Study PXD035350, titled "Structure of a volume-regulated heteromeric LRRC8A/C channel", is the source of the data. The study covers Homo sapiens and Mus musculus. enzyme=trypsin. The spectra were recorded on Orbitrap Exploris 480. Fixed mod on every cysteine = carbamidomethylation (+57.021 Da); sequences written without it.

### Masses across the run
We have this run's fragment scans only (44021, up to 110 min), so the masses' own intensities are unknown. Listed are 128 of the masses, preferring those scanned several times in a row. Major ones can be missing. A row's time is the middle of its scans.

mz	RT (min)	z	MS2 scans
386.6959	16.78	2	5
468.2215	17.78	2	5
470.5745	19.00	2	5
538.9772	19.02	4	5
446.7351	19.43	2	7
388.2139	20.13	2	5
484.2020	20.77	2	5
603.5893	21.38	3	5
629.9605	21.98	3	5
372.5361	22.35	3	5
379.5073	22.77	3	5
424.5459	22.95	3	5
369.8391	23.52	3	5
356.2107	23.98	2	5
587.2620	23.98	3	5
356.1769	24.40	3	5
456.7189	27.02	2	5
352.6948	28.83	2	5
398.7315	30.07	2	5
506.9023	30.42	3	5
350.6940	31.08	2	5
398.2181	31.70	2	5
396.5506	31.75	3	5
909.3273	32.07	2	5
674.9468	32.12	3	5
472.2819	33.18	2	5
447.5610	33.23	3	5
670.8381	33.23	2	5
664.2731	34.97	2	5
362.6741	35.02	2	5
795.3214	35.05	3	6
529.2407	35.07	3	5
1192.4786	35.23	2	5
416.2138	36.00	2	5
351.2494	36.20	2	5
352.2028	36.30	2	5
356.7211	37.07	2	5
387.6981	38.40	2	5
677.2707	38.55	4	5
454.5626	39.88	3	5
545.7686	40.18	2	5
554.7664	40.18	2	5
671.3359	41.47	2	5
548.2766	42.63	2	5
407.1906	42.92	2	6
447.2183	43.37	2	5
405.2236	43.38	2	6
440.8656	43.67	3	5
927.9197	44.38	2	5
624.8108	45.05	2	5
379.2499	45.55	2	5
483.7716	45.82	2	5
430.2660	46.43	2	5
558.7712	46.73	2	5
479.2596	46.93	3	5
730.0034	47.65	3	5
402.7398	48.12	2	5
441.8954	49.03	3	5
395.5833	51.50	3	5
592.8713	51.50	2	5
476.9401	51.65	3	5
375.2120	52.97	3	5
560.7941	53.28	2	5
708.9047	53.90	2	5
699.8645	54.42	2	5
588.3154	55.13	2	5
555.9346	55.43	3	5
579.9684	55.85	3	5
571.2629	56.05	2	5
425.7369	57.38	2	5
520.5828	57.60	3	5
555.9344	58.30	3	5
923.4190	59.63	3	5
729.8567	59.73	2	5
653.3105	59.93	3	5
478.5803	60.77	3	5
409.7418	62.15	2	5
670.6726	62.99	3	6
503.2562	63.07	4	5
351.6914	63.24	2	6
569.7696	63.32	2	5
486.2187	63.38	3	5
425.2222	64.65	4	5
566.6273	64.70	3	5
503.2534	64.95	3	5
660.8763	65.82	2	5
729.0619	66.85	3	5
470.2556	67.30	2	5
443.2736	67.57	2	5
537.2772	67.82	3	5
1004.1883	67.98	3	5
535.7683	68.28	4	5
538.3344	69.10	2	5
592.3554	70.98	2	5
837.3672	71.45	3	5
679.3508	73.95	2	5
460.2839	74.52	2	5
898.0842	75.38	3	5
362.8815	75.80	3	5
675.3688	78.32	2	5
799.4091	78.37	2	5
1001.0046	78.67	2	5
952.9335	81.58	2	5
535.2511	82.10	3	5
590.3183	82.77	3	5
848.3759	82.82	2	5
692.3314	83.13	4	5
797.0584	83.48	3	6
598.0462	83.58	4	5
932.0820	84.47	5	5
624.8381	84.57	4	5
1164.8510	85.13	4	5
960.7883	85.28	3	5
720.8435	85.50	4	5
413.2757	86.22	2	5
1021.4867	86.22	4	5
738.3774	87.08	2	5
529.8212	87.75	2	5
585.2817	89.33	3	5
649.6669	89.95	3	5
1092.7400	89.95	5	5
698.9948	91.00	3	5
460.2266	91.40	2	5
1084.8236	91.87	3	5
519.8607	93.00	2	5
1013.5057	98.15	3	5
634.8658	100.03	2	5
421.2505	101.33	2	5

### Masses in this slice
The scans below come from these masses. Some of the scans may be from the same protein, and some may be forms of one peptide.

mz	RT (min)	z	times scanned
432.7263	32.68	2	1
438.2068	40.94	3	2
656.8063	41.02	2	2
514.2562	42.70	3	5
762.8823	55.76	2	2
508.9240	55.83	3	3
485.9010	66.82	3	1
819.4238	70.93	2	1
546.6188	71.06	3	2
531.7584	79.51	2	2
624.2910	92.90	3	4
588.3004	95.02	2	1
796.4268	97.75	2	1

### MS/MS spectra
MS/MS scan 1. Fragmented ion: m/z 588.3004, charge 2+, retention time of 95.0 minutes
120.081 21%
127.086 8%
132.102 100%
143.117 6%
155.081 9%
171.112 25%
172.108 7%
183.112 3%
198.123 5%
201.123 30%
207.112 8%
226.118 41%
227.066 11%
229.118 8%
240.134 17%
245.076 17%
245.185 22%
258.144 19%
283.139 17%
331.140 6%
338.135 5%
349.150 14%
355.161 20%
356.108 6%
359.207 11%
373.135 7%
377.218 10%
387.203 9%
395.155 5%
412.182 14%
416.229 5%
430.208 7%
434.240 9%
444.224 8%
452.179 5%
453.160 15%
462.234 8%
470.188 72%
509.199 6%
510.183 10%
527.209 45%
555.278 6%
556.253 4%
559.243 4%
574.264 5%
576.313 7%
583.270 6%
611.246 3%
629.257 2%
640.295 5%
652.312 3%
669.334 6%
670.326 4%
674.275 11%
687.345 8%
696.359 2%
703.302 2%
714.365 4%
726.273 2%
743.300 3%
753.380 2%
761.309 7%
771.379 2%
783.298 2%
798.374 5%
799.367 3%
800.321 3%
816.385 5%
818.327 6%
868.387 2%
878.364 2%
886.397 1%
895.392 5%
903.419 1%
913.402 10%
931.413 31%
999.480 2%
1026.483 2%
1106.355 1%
Likeliest peptide: IGSFGPQEDLL
Estimated probability: 99%
Protein: Acetyl-CoA carboxylase 1 (ACACA, Q13085)
Interpreted peaks:
- 120.081: Imm-F
- 132.102: y1
- 143.117: a2
- 171.112: b2
- 240.134: b3-18
- 245.185: y2
- 258.144: b3
- 283.139: internal-GPQ
- 349.150: internal-GSFG
- 355.161: internal-PQE
- 373.135: internal-QED
- 387.203: b4-18
- 412.182: internal-GPQE
- 430.208: internal-FGPQ
- 434.240: a5
- 444.224: b5-18
- 462.234: b5
- 470.188: internal-PQED
- 583.270: internal-PQEDL
- 669.334: b7-18
- 687.345: b7
- 696.359: y6-18
- 714.365: y6
- 753.380: y7-18
- 771.379: y7
- 798.374: b8-18
- 799.367: b8-17
- 816.385: b8
- 903.419: a9
- 913.402: b9-18
- 931.413: b9
- 1026.483: b10-18

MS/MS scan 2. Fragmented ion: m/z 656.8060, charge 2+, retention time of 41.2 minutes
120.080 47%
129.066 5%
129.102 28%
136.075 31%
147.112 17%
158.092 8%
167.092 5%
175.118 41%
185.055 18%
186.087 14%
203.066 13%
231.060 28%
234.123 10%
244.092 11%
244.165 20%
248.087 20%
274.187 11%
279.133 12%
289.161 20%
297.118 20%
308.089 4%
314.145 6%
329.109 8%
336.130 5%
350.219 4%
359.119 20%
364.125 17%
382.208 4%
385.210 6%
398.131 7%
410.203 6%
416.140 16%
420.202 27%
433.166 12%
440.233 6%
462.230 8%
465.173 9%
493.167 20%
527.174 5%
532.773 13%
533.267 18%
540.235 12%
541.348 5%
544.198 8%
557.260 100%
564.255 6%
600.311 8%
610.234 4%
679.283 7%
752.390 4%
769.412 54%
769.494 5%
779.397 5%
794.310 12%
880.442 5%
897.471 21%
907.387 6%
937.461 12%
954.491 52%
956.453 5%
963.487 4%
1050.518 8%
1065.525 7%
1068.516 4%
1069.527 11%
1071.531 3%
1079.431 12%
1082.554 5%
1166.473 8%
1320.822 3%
Likeliest peptide: DDQGQLVHMNR
Estimated probability: 99%
Protein: Acetyl-CoA carboxylase 1 (ACACA, Q13085)
Interpreted peaks:
- 158.092: y1-17
- 175.118: y1
- 186.087: internal-QG
- 203.066: a2
- 231.060: b2
- 244.092: internal-DQ
- 289.161: y2
- 314.145: internal-QGQ
- 350.219: internal-LVH
- 359.119: b3
- 385.210: y6^2
- 398.131: b4-18
- 416.140: b4
- 420.202: y3
- 527.174: b5-17
- 533.267: y9-17^2
- 540.235: y4-17
- 544.198: b5
- 557.260: y4
- 752.390: y6-17
- 769.412: y6
- 880.442: y7-17
- 897.471: y7
- 937.461: y8-17
- 954.491: y8
- 1065.525: y9-17
- 1082.554: y9

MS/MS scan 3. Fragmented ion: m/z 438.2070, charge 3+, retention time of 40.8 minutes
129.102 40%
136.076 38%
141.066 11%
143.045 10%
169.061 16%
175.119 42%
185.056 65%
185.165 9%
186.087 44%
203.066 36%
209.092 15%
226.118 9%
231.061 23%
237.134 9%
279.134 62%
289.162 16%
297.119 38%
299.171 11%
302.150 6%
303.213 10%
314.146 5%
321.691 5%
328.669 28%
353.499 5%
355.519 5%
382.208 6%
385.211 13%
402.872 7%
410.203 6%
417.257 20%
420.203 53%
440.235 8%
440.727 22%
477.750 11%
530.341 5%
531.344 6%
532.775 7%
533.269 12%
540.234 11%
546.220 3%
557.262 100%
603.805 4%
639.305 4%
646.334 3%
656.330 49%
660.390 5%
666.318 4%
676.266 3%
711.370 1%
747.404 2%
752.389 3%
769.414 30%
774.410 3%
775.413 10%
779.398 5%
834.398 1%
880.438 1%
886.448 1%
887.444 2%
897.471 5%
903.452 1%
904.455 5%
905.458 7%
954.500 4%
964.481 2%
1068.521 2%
Same neutral mass as scan 2, in a different charge state and at about the same time. Shared peaks include scan 2's y1, y2, y3, y4, y6, y6^2, y7 and y8.
Likeliest peptide: DDQGQLVHMNR
Estimated probability: 99%
Protein: Acetyl-CoA carboxylase 1 (ACACA, Q13085)
Interpreted peaks:
- 175.119: y1
- 186.087: internal-QG
- 203.066: a2
- 231.061: b2
- 237.134: internal-VH
- 279.134: y4^2
- 289.162: y2
- 299.171: internal-GQL
- 314.146: internal-QGQ
- 328.669: y5^2
- 385.211: y6^2
- 420.203: y3
- 440.727: y7-17^2
- 477.750: y8^2
- 533.269: y9-17^2
- 540.234: y4-17
- 557.262: y4
- 639.305: y5-17
- 656.330: y5
- 752.389: y6-17
- 769.414: y6
- 880.438: y7-17
- 897.471: y7
- 954.500: y8

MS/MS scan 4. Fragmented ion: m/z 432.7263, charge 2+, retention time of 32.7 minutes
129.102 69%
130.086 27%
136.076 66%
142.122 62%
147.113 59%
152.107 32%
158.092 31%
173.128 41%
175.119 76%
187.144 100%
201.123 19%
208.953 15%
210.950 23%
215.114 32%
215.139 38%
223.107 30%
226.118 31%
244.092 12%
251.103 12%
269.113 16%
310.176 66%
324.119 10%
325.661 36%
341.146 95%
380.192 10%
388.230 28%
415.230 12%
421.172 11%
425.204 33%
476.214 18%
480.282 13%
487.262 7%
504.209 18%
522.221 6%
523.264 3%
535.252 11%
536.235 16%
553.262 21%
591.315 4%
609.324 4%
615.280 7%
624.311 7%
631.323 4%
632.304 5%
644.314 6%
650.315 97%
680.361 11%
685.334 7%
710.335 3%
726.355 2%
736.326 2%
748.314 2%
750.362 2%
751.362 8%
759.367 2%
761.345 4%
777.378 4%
Likeliest peptide: LTPQDYK
Estimated probability: 99%
Protein: Acetyl-CoA carboxylase 1 (ACACA, Q13085)
Interpreted peaks:
- 129.102: y1-18
- 130.086: y1-17
- 136.076: Imm-Y
- 147.113: y1
- 187.144: a2
- 215.139: b2
- 226.118: internal-PQ
- 244.092: internal-QD
- 310.176: y2
- 325.661: y5^2
- 341.146: internal-PQD
- 425.204: y3
- 504.209: internal-PQDY
- 535.252: y4-18
- 536.235: y4-17
- 553.262: y4
- 632.304: y5-18
- 650.315: y5
- 751.362: y6

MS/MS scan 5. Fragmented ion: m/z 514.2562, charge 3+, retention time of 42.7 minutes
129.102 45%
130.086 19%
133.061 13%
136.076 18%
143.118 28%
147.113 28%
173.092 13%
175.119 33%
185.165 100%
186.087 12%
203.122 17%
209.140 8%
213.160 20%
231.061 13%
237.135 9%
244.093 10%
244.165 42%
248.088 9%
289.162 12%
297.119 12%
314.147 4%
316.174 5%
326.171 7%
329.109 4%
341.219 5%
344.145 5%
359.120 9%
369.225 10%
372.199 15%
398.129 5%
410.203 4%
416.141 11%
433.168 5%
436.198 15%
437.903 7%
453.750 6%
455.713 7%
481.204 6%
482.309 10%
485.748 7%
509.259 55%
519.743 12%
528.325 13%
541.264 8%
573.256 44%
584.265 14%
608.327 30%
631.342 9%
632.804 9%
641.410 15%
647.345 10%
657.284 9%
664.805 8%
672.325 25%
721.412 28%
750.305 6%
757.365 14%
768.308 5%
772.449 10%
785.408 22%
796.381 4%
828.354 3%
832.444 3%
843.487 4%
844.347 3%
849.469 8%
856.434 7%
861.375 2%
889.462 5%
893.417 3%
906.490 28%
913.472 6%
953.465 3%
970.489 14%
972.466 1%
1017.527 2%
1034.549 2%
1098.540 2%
Against scan 3, this peptide measures about 228.15 Da heavier. Recurring here: that scan's y1 and y2. Moved by the same mass: that scan's y4 to 785.408 (y6 here).
Likeliest peptide: VLDDQGQLVHM[+15.9949]NR
Estimated probability: 99%
Protein: Acetyl-CoA carboxylase 1 (ACACA, Q13085)
Interpreted peaks:
- 175.119: y1
- 185.165: a2
- 213.160: b2
- 289.162: y2
- 314.147: internal-QGQ
- 341.219: internal-QLV
- 344.145: internal-LDD
- 359.120: internal-DDQ
- 372.199: y3-64
- 416.141: internal-DDQG
- 436.198: y3
- 453.750: y8-64^2
- 485.748: y8^2
- 509.259: y4-64
- 541.264: y9-17^2
- 573.256: y4
- 608.327: y5-64
- 632.804: y11-64^2
- 664.805: y11^2
- 672.325: y5
- 721.412: y6-64
- 785.408: y6
- 849.469: y7-64
- 906.490: y8-64
- 913.472: y7
- 953.465: y8-17
- 970.489: y8
- 1034.549: y9-64
- 1098.540: y9

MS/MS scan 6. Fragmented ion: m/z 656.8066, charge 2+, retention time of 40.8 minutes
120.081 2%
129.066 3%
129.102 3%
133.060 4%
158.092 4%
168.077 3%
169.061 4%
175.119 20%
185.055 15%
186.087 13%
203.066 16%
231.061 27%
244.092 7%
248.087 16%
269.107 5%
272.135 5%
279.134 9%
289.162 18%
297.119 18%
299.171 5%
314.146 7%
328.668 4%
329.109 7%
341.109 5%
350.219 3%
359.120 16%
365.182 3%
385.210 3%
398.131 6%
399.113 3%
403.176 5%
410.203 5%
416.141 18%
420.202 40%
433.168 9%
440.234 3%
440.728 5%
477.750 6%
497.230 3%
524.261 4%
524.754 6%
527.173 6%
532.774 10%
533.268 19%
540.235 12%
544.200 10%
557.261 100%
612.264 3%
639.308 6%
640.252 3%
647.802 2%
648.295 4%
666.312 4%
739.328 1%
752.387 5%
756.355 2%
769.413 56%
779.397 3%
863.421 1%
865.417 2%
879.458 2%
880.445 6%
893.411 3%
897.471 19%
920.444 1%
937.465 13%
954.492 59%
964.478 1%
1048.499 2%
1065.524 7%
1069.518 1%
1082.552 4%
The same neutral mass as scan 3, in a different charge state and at about the same time. The peaks in common include scan 3's y3, y4, y5^2, y6, y6^2, y7, y8 and y8^2.
Likeliest peptide: DDQGQLVHMNR
Estimated probability: 99%
Protein: Acetyl-CoA carboxylase 1 (ACACA, Q13085)
Interpreted peaks:
- 158.092: y1-17
- 175.119: y1
- 186.087: internal-QG
- 203.066: a2
- 231.061: b2
- 244.092: internal-DQ
- 269.107: internal-HM
- 272.135: y2-17
- 289.162: y2
- 299.171: internal-GQL
- 314.146: internal-QGQ
- 328.668: y5^2
- 341.109: b3-18
- 350.219: internal-LVH
- 359.120: b3
- 385.210: y6^2
- 398.131: b4-18
- 399.113: b4-17
- 403.176: y3-17
- 416.141: b4
- 420.202: y3
- 440.728: y7-17^2
- 477.750: y8^2
- 527.173: b5-17
- 533.268: y9-17^2
- 540.235: y4-17
- 544.200: b5
- 557.261: y4
- 639.308: y5-17
- 640.252: b6-17
- 647.802: p-18^2
- 648.295: p-17^2
- 739.328: b7-17
- 752.387: y6-17
- 756.355: b7
- 769.413: y6
- 865.417: a8
- 880.445: y7-17
- 893.411: b8
- 897.471: y7
- 937.465: y8-17
- 954.492: y8
- 1065.524: y9-17
- 1082.552: y9

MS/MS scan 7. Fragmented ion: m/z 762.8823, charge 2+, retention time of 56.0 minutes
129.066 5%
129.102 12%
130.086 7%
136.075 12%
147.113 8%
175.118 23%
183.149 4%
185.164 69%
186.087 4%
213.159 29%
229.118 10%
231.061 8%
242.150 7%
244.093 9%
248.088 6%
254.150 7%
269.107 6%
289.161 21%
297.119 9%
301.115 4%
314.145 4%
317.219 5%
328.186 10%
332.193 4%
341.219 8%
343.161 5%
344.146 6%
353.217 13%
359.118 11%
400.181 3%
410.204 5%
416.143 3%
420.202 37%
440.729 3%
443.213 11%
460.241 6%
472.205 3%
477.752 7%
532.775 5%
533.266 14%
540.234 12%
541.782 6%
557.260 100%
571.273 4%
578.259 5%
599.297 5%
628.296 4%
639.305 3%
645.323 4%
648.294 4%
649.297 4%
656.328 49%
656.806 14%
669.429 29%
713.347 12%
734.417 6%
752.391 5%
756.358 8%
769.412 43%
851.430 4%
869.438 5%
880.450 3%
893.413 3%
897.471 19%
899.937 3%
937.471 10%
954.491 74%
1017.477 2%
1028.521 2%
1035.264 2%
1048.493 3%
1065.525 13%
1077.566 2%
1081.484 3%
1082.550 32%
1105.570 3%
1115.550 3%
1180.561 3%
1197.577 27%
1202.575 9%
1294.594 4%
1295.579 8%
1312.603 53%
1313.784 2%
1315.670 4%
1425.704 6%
Compared with scan 5, the neutral mass is about 16.00 Da lighter. The peaks in common include scan 5's b2, y1 and y2. Moved by the same mass: that scan's y3 to 420.202, y4 to 557.260, y5 to 656.328, y6 to 769.412, y7 to 897.471.
Likeliest peptide: VLDDQGQLVHMNR
Estimated probability: 99%
Protein: Acetyl-CoA carboxylase 1 (ACACA, Q13085)
Interpreted peaks:
- 175.118: y1
- 185.164: a2
- 186.087: internal-QG
- 213.159: b2
- 229.118: internal-LD
- 231.061: internal-DD
- 242.150: internal-QL
- 244.093: internal-DQ
- 269.107: internal-HM
- 289.161: y2
- 301.115: internal-DQG
- 314.145: internal-QGQ
- 328.186: b3
- 341.219: internal-QLV
- 344.146: internal-LDD
- 359.118: internal-DDQ
- 416.143: internal-DDQG
- 420.202: y3
- 440.729: y7-17^2
- 443.213: b4
- 472.205: internal-LDDQ
- 477.752: y8^2
- 533.266: y9-17^2
- 540.234: y4-17
- 541.782: y9^2
- 557.260: y4
- 571.273: b5
- 599.297: y10^2
- 628.296: b6
- 639.305: y5-17
- 648.294: y11-17^2
- 656.328: y5
- 656.806: y11^2
- 713.347: y12^2
- 752.391: y6-17
- 756.358: b7
- 769.412: y6
- 851.430: b8-18
- 869.438: b8
- 880.450: y7-17
- 897.471: y7
- 937.471: y8-17
- 954.491: y8
- 1065.525: y9-17
- 1077.566: a10
- 1082.550: y9
- 1105.570: b10
- 1180.561: y10-17
- 1197.577: y10
- 1294.594: y11-18
- 1295.579: y11-17
- 1312.603: y11

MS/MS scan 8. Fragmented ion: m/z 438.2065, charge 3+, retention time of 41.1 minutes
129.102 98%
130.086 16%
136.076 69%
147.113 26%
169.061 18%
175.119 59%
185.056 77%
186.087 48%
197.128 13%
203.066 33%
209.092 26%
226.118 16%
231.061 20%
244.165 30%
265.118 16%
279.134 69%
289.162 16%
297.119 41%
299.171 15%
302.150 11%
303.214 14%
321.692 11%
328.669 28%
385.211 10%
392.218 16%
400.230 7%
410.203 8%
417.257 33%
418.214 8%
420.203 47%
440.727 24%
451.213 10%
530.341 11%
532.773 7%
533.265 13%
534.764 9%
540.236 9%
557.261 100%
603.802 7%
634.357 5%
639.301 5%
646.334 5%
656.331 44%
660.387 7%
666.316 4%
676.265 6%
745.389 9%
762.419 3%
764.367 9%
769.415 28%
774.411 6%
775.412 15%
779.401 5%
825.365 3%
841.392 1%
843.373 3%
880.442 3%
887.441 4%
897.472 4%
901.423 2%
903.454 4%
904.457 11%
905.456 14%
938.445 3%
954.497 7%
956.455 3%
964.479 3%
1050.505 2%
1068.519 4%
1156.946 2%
Same neutral mass as scan 2, at another charge and at about the same time. The peaks in common include scan 2's y1, y2, y3, y4, y6, y6^2, y7 and y8.
Likeliest peptide: DDQGQLVHMNR
Estimated probability: 99%
Protein: Acetyl-CoA carboxylase 1 (ACACA, Q13085)
Interpreted peaks:
- 175.119: y1
- 203.066: a2
- 231.061: b2
- 279.134: y4^2
- 289.162: y2
- 299.171: internal-GQL
- 328.669: y5^2
- 385.211: y6^2
- 420.203: y3
- 440.727: y7-17^2
- 533.265: y9-17^2
- 540.236: y4-17
- 557.261: y4
- 639.301: y5-17
- 656.331: y5
- 769.415: y6
- 880.442: y7-17
- 897.472: y7
- 954.497: y8

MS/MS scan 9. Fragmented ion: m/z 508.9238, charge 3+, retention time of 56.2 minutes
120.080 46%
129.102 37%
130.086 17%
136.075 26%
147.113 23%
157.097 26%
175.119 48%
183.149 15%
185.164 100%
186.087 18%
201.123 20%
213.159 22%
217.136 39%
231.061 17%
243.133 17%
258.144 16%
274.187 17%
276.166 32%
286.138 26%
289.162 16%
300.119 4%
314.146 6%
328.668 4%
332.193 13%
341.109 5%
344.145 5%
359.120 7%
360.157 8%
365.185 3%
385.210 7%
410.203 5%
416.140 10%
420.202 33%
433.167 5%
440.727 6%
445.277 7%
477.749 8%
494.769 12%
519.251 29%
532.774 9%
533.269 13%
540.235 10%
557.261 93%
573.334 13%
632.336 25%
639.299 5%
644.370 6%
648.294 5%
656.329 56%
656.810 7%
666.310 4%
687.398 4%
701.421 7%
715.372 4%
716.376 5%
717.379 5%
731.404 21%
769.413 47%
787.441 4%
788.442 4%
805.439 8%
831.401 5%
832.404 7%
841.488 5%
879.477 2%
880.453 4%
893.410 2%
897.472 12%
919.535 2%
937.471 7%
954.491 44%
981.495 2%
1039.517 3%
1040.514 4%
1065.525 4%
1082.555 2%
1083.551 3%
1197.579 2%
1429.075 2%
Same neutral mass as scan 7, at another charge and at about the same time. Recurring here: scan 7's y5, y6, y7, y8, y8^2, y9, y10 and y11^2.
Likeliest peptide: VLDDQGQLVHMNR
Estimated probability: 99%
Protein: Acetyl-CoA carboxylase 1 (ACACA, Q13085)
Interpreted peaks:
- 175.119: y1
- 185.164: a2
- 186.087: internal-QG
- 213.159: b2
- 231.061: internal-DD
- 289.162: y2
- 314.146: internal-QGQ
- 328.668: y5^2
- 344.145: internal-LDD
- 359.120: internal-DDQ
- 385.210: y6^2
- 416.140: internal-DDQG
- 420.202: y3
- 440.727: y7-17^2
- 477.749: y8^2
- 533.269: y9-17^2
- 540.235: y4-17
- 557.261: y4
- 639.299: y5-17
- 648.294: y11-17^2
- 656.329: y5
- 656.810: y11^2
- 769.413: y6
- 880.453: y7-17
- 897.472: y7
- 937.471: y8-17
- 954.491: y8
- 1065.525: y9-17
- 1082.555: y9
- 1083.551: y9 M+1
- 1197.579: y10

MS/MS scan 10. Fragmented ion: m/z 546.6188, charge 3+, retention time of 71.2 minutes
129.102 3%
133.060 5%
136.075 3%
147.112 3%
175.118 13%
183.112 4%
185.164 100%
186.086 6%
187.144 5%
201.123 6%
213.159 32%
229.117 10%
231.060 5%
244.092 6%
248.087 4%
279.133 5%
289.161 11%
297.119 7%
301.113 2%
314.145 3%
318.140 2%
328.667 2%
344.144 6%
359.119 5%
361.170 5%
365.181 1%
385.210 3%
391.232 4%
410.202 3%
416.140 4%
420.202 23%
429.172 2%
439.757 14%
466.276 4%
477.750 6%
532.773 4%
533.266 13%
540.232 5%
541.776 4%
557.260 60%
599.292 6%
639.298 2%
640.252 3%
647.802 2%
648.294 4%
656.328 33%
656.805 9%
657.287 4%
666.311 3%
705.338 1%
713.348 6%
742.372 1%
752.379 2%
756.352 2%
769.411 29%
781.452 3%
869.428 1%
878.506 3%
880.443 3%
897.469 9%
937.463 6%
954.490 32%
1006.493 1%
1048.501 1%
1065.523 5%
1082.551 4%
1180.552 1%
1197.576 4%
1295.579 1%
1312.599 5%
Against scan 7, the neutral mass is about 113.08 Da heavier. Recurring here: scan 7's y8^2, y9, y9^2, y10, y10^2, y11, y11^2 and y12^2. Shifted by that mass: that scan's b7 to 869.428 (b8 here).
Likeliest peptide: LVLDDQGQLVHMNR
Estimated probability: 99%
Protein: Acetyl-CoA carboxylase 1 (ACACA, Q13085)
Interpreted peaks:
- 175.118: y1
- 185.164: a2
- 186.086: internal-QG
- 201.123: internal-LD-28
- 213.159: b2
- 229.117: internal-LD
- 231.060: internal-DD
- 244.092: internal-DQ
- 279.133: y4^2
- 289.161: y2
- 301.113: internal-DQG
- 314.145: internal-QGQ
- 328.667: y5^2
- 344.144: internal-LDD
- 359.119: internal-DDQ
- 385.210: y6^2
- 416.140: internal-DDQG
- 420.202: y3
- 429.172: internal-DQGQ
- 477.750: y8^2
- 533.266: y9-17^2
- 540.232: y4-17
- 541.776: y9^2
- 557.260: y4
- 599.292: y10^2
- 639.298: y5-17
- 647.802: y11-18^2
- 648.294: y11-17^2
- 656.328: y5
- 656.805: y11^2
- 713.348: y12^2
- 752.379: y6-17
- 769.411: y6
- 869.428: b8
- 880.443: y7-17
- 897.469: y7
- 937.463: y8-17
- 954.490: y8
- 1065.523: y9-17
- 1082.551: y9
- 1180.552: y10-17
- 1197.576: y10
- 1295.579: y11-17
- 1312.599: y11

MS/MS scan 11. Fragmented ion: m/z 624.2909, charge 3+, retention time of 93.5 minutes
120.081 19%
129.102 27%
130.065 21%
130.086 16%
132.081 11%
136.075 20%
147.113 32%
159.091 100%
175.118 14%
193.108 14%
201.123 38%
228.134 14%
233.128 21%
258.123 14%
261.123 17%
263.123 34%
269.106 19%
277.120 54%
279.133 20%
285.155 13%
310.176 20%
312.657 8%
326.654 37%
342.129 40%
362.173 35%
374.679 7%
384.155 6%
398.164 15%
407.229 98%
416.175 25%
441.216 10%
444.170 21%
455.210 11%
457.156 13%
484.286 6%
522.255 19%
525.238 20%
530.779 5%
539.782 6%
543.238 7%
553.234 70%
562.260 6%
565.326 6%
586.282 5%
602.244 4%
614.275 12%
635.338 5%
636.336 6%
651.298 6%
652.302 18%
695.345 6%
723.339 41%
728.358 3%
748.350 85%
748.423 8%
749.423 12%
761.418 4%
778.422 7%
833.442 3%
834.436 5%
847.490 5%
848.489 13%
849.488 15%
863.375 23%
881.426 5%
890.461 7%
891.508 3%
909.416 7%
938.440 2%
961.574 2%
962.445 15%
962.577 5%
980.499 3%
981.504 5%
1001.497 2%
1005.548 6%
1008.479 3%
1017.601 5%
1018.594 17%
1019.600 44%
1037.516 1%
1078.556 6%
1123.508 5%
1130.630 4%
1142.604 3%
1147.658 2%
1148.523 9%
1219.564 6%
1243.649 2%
Likeliest peptide: HMFHVAWVDPEDPYK
Estimated probability: 99%
Protein: Acetyl-CoA carboxylase 1 (ACACA, Q13085)
Interpreted peaks:
- 120.081: Imm-F
- 129.102: y1-18
- 130.086: y1-17
- 136.075: Imm-Y
- 147.113: y1
- 159.091: Imm-W
- 233.128: internal-PY-28
- 258.123: internal-AW
- 261.123: internal-PY
- 269.106: b2
- 277.120: b4^2
- 310.176: y2
- 326.654: b5^2
- 342.129: internal-DPE
- 362.173: b6^2
- 374.679: y6^2
- 398.164: b3-18
- 407.229: y3
- 416.175: b3
- 455.210: b7^2
- 457.156: internal-DPED
- 522.255: y4
- 525.238: a4
- 553.234: b4
- 562.260: b9^2
- 602.244: internal-PEDPY
- 651.298: y5
- 652.302: b5
- 695.345: a6
- 723.339: b6
- 748.350: y6
- 863.375: y7
- 881.426: a7
- 909.416: b7
- 962.445: y8
- 1008.479: b8
- 1123.508: b9
- 1148.523: y9
- 1219.564: y10

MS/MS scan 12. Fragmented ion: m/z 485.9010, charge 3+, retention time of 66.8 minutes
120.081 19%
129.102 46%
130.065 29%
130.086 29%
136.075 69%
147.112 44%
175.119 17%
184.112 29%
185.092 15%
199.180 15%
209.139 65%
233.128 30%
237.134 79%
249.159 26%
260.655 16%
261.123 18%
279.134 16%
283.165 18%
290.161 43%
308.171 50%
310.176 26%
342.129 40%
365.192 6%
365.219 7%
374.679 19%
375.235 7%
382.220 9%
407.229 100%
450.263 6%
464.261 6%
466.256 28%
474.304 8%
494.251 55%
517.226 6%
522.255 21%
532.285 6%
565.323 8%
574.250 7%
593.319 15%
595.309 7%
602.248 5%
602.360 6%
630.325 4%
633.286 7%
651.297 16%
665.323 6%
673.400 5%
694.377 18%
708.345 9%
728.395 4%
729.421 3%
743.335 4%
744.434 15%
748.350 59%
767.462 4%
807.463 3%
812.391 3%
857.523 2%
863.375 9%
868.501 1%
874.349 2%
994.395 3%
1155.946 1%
Relative to scan 11, the neutral mass is about 415.17 Da lighter. Recurring here: that scan's y1, y2, y3, y4, y5, y6, y6^2 and y7. Moved by the same mass: that scan's b5 to 237.134 (b2 here), b6 to 308.171 (b3 here), b7 to 494.251 (b4 here), b8 to 593.319 (b5 here), b9 to 708.345 (b6 here).
Likeliest peptide: HVAWVDPEDPYK
Estimated probability: 99%
Protein: Acetyl-CoA carboxylase 1 (ACACA, Q13085)
Interpreted peaks:
- 129.102: y1-18
- 130.086: y1-17
- 136.075: Imm-Y
- 147.112: y1
- 209.139: a2
- 233.128: internal-PY-28
- 237.134: b2
- 261.123: internal-PY
- 290.161: b3-18
- 308.171: b3
- 310.176: y2
- 342.129: internal-DPE
- 374.679: y6^2
- 407.229: y3
- 466.256: a4
- 494.251: b4
- 522.255: y4
- 565.323: a5
- 593.319: b5
- 602.248: internal-PEDPY
- 633.286: y5-18
- 651.297: y5
- 708.345: b6
- 748.350: y6
- 863.375: y7

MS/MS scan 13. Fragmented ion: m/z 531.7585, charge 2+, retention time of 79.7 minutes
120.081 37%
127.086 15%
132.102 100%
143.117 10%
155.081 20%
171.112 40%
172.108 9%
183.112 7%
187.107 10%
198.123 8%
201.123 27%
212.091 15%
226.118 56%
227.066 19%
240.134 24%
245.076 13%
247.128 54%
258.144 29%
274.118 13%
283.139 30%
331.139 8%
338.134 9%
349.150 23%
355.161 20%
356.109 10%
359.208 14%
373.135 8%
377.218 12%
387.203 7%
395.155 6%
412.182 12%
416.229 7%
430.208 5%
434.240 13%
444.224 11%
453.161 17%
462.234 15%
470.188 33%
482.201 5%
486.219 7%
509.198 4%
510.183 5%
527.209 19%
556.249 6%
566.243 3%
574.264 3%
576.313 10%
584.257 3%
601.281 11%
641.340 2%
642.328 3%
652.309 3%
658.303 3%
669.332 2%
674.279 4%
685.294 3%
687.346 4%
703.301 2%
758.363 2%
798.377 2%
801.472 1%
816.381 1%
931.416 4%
Compared with scan 1, the neutral mass is about 113.08 Da lighter. Shared peaks include that scan's b2, b3, b5, b7, b8, b9 and y1. Moved by the same mass: that scan's y6 to 601.281 (y5 here), y7 to 658.303 (y6 here).
Likeliest peptide: IGSFGPQEDL
Estimated probability: 99%
Protein: Acetyl-CoA carboxylase 1 (ACACA, Q13085)
Interpreted peaks:
- 120.081: Imm-F
- 127.086: internal-GP-28
- 132.102: y1
- 143.117: a2
- 155.081: internal-GP
- 171.112: b2
- 198.123: internal-PQ-28
- 226.118: internal-PQ
- 227.066: internal-ED-18
- 240.134: b3-18
- 245.076: internal-ED
- 247.128: y2
- 258.144: b3
- 283.139: internal-GPQ
- 349.150: internal-GSFG
- 355.161: internal-PQE
- 373.135: internal-QED
- 387.203: b4-18
- 412.182: internal-GPQE
- 430.208: internal-FGPQ
- 434.240: a5
- 444.224: b5-18
- 462.234: b5
- 470.188: internal-PQED
- 486.219: y4-18
- 584.257: y5-17
- 601.281: y5
- 658.303: y6
- 669.332: b7-18
- 687.346: b7
- 798.377: b8-18
- 816.381: b8
- 931.416: b9

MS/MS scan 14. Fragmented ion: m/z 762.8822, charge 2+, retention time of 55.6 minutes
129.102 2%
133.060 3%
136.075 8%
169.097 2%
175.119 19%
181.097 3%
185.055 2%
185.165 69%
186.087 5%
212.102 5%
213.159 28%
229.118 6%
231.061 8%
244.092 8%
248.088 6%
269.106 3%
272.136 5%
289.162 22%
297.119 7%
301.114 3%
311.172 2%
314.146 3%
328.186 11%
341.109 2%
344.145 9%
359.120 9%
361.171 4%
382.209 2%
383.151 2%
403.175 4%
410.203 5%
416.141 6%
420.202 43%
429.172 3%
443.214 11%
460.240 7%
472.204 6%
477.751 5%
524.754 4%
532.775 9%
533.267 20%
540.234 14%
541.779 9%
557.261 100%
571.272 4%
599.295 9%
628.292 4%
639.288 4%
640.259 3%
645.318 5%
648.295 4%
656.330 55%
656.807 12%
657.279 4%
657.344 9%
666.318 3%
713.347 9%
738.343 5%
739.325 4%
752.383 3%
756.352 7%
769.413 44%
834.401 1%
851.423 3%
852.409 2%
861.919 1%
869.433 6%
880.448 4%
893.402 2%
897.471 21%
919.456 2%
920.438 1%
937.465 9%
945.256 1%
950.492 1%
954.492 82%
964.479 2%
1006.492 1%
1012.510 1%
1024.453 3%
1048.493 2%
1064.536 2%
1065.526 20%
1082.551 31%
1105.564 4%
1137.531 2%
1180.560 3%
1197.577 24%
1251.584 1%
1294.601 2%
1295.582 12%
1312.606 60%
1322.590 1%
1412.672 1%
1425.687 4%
The same precursor as scan 7 and at about the same time. Shared peaks include scan 7's y8^2, y9, y9^2, y10, y10^2, y11, y11^2 and y12^2.
Likeliest peptide: VLDDQGQLVHMNR
Estimated probability: 99%
Protein: Acetyl-CoA carboxylase 1 (ACACA, Q13085)
Interpreted peaks:
- 175.119: y1
- 185.165: a2
- 186.087: internal-QG
- 213.159: b2
- 229.118: internal-LD
- 231.061: internal-DD
- 244.092: internal-DQ
- 269.106: internal-HM
- 272.136: y2-17
- 289.162: y2
- 301.114: internal-DQG
- 314.146: internal-QGQ
- 328.186: b3
- 344.145: internal-LDD
- 359.120: internal-DDQ
- 383.151: internal-HMN
- 403.175: y3-17
- 416.141: internal-DDQG
- 420.202: y3
- 429.172: internal-DQGQ
- 443.214: b4
- 472.204: internal-LDDQ
- 477.751: y8^2
- 533.267: y9-17^2
- 540.234: y4-17
- 541.779: y9^2
- 557.261: y4
- 571.272: b5
- 599.295: y10^2
- 628.292: b6
- 648.295: y11-17^2
- 656.330: y5
- 656.807: y11^2
- 713.347: y12^2
- 738.343: b7-18
- 739.325: b7-17
- 752.383: y6-17
- 756.352: b7
- 769.413: y6
- 851.423: b8-18
- 852.409: b8-17
- 869.433: b8
- 880.448: y7-17
- 897.471: y7
- 937.465: y8-17
- 950.492: b9-18
- 954.492: y8
- 1065.526: y9-17
- 1082.551: y9
- 1105.564: b10
- 1180.560: y10-17
- 1197.577: y10
- 1294.601: y11-18
- 1295.582: y11-17
- 1312.606: y11
- 1425.687: y12

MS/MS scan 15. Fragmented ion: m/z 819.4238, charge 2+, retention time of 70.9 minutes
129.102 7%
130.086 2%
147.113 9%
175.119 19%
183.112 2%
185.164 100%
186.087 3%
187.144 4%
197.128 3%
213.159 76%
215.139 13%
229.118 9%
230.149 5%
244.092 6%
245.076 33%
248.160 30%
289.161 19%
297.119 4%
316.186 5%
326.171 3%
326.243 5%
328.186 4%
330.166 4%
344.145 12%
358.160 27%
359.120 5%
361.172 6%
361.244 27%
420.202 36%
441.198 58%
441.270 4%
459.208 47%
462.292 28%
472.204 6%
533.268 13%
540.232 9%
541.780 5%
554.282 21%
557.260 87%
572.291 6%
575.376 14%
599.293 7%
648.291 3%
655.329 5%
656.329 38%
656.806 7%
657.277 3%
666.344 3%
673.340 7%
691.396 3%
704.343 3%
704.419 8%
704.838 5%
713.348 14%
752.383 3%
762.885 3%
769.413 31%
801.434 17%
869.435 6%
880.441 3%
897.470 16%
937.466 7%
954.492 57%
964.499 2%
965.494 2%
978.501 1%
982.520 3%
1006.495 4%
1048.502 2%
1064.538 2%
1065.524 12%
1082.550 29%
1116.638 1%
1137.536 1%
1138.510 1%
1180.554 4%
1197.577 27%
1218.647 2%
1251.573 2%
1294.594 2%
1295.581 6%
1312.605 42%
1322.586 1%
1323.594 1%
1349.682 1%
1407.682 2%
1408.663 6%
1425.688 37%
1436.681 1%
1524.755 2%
Same neutral mass as scan 10, in a different charge state and at about the same time. Recurring here: scan 10's y8, y9, y9^2, y10, y10^2, y11, y11^2 and y12^2.
Likeliest peptide: LVLDDQGQLVHMNR
Estimated probability: 99%
Protein: Acetyl-CoA carboxylase 1 (ACACA, Q13085)
Interpreted peaks:
- 175.119: y1
- 185.164: a2
- 186.087: internal-QG
- 213.159: b2
- 229.118: internal-LD
- 244.092: internal-DQ
- 289.161: y2
- 326.243: b3
- 328.186: internal-VLD
- 344.145: internal-LDD
- 359.120: internal-DDQ
- 420.202: y3
- 441.270: b4
- 472.204: internal-LDDQ
- 533.268: y9-17^2
- 540.232: y4-17
- 541.780: y9^2
- 557.260: y4
- 599.293: y10^2
- 648.291: y11-17^2
- 656.329: y5
- 656.806: y11^2
- 666.344: b6-18
- 704.343: y12-18^2
- 704.838: y12-17^2
- 713.348: y12^2
- 752.383: y6-17
- 762.885: y13^2
- 769.413: y6
- 869.435: b8
- 880.441: y7-17
- 897.470: y7
- 937.466: y8-17
- 954.492: y8
- 965.494: b9-17
- 982.520: b9
- 1065.524: y9-17
- 1082.550: y9
- 1180.554: y10-17
- 1197.577: y10
- 1218.647: b11
- 1294.594: y11-18
- 1295.581: y11-17
- 1312.605: y11
- 1349.682: b12
- 1407.682: y12-18
- 1408.663: y12-17
- 1425.688: y12
- 1524.755: y13

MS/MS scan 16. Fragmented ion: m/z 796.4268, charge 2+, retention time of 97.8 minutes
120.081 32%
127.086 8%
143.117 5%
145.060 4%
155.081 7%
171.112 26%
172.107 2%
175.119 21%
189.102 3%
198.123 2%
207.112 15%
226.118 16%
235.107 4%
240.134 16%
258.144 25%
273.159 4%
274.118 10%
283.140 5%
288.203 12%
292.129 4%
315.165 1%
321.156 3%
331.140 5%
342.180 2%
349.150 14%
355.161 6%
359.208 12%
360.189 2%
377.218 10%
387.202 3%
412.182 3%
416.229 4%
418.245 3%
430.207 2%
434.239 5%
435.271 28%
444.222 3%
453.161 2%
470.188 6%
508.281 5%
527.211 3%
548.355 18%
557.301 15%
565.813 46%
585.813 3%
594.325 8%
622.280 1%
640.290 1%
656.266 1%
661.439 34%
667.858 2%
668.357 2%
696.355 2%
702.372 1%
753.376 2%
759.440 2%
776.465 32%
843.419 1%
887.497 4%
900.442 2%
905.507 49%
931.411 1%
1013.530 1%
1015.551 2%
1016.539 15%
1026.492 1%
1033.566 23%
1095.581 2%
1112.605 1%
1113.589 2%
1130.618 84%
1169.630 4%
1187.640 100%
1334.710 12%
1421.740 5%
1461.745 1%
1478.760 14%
Relative to scan 1, the neutral mass is about 416.25 Da heavier. Shared peaks include that scan's b2, b3 and b9. Moved by the same mass: that scan's y1 to 548.355 (y4 here), y2 to 661.439 (y5 here), y6 to 1130.618 (y9 here), y7 to 1187.640 (y10 here).
Likeliest peptide: IGSFGPQEDLLFLR
Estimated probability: 99%
Protein: Acetyl-CoA carboxylase 1 (ACACA, Q13085)
Interpreted peaks:
- 120.081: Imm-F
- 127.086: internal-GP-28
- 143.117: a2
- 145.060: internal-GS
- 155.081: internal-GP
- 171.112: b2
- 175.119: y1
- 198.123: internal-PQ-28
- 207.112: internal-SF-28
- 226.118: internal-PQ
- 235.107: internal-SF
- 240.134: b3-18
- 258.144: b3
- 274.118: internal-GSF-18
- 283.140: internal-GPQ
- 288.203: y2
- 292.129: internal-GSF
- 349.150: internal-GSFG
- 355.161: internal-PQE
- 387.202: b4-18
- 412.182: internal-GPQE
- 418.245: y3-17
- 430.207: internal-FGPQ
- 435.271: y3
- 444.222: b5-18
- 470.188: internal-PQED
- 508.281: y8-18^2
- 548.355: y4
- 557.301: y9-17^2
- 565.813: y9^2
- 585.813: y10-17^2
- 594.325: y10^2
- 661.439: y5
- 667.858: y11^2
- 668.357: y11^2 M+1
- 696.355: internal-PQEDLL
- 702.372: y12-18^2
- 759.440: y6-17
- 776.465: y6
- 887.497: y7-18
- 905.507: y7
- 931.411: b9
- 1015.551: y8-18
- 1016.539: y8-17
- 1026.492: b10-18
- 1033.566: y8
- 1112.605: y9-18
- 1113.589: y9-17
- 1130.618: y9
- 1169.630: y10-18
- 1187.640: y10
- 1334.710: y11
- 1421.740: y12
- 1461.745: y13-17
- 1478.760: y13

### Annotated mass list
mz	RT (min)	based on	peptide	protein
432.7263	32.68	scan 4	LTPQDYK	ACACA
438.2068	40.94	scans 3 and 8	DDQGQLVHMNR	ACACA
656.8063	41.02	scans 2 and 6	DDQGQLVHMNR	ACACA
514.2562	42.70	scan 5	VLDDQGQLVHM[+15.9949]NR	ACACA
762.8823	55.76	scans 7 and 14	VLDDQGQLVHMNR	ACACA
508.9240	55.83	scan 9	VLDDQGQLVHMNR	ACACA
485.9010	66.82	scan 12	HVAWVDPEDPYK	ACACA
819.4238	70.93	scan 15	LVLDDQGQLVHMNR	ACACA
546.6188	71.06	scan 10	LVLDDQGQLVHMNR	ACACA
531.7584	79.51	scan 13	IGSFGPQEDL	ACACA
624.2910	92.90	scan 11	HMFHVAWVDPEDPYK	ACACA
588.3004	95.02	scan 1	IGSFGPQEDLL	ACACA
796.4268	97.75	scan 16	IGSFGPQEDLLFLR	ACACA

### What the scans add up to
- Scans 1, 2, 3, 4, 5, 6, 7, 8, 9, 10, 11, 12, 13, 14, 15 and 16: 9 peptides of Acetyl-CoA carboxylase 1 (ACACA, Q13085). These scans cover residues 1637-1650, 1688-1701, 1732-1746 and 1753-1759 of its 2346 residues.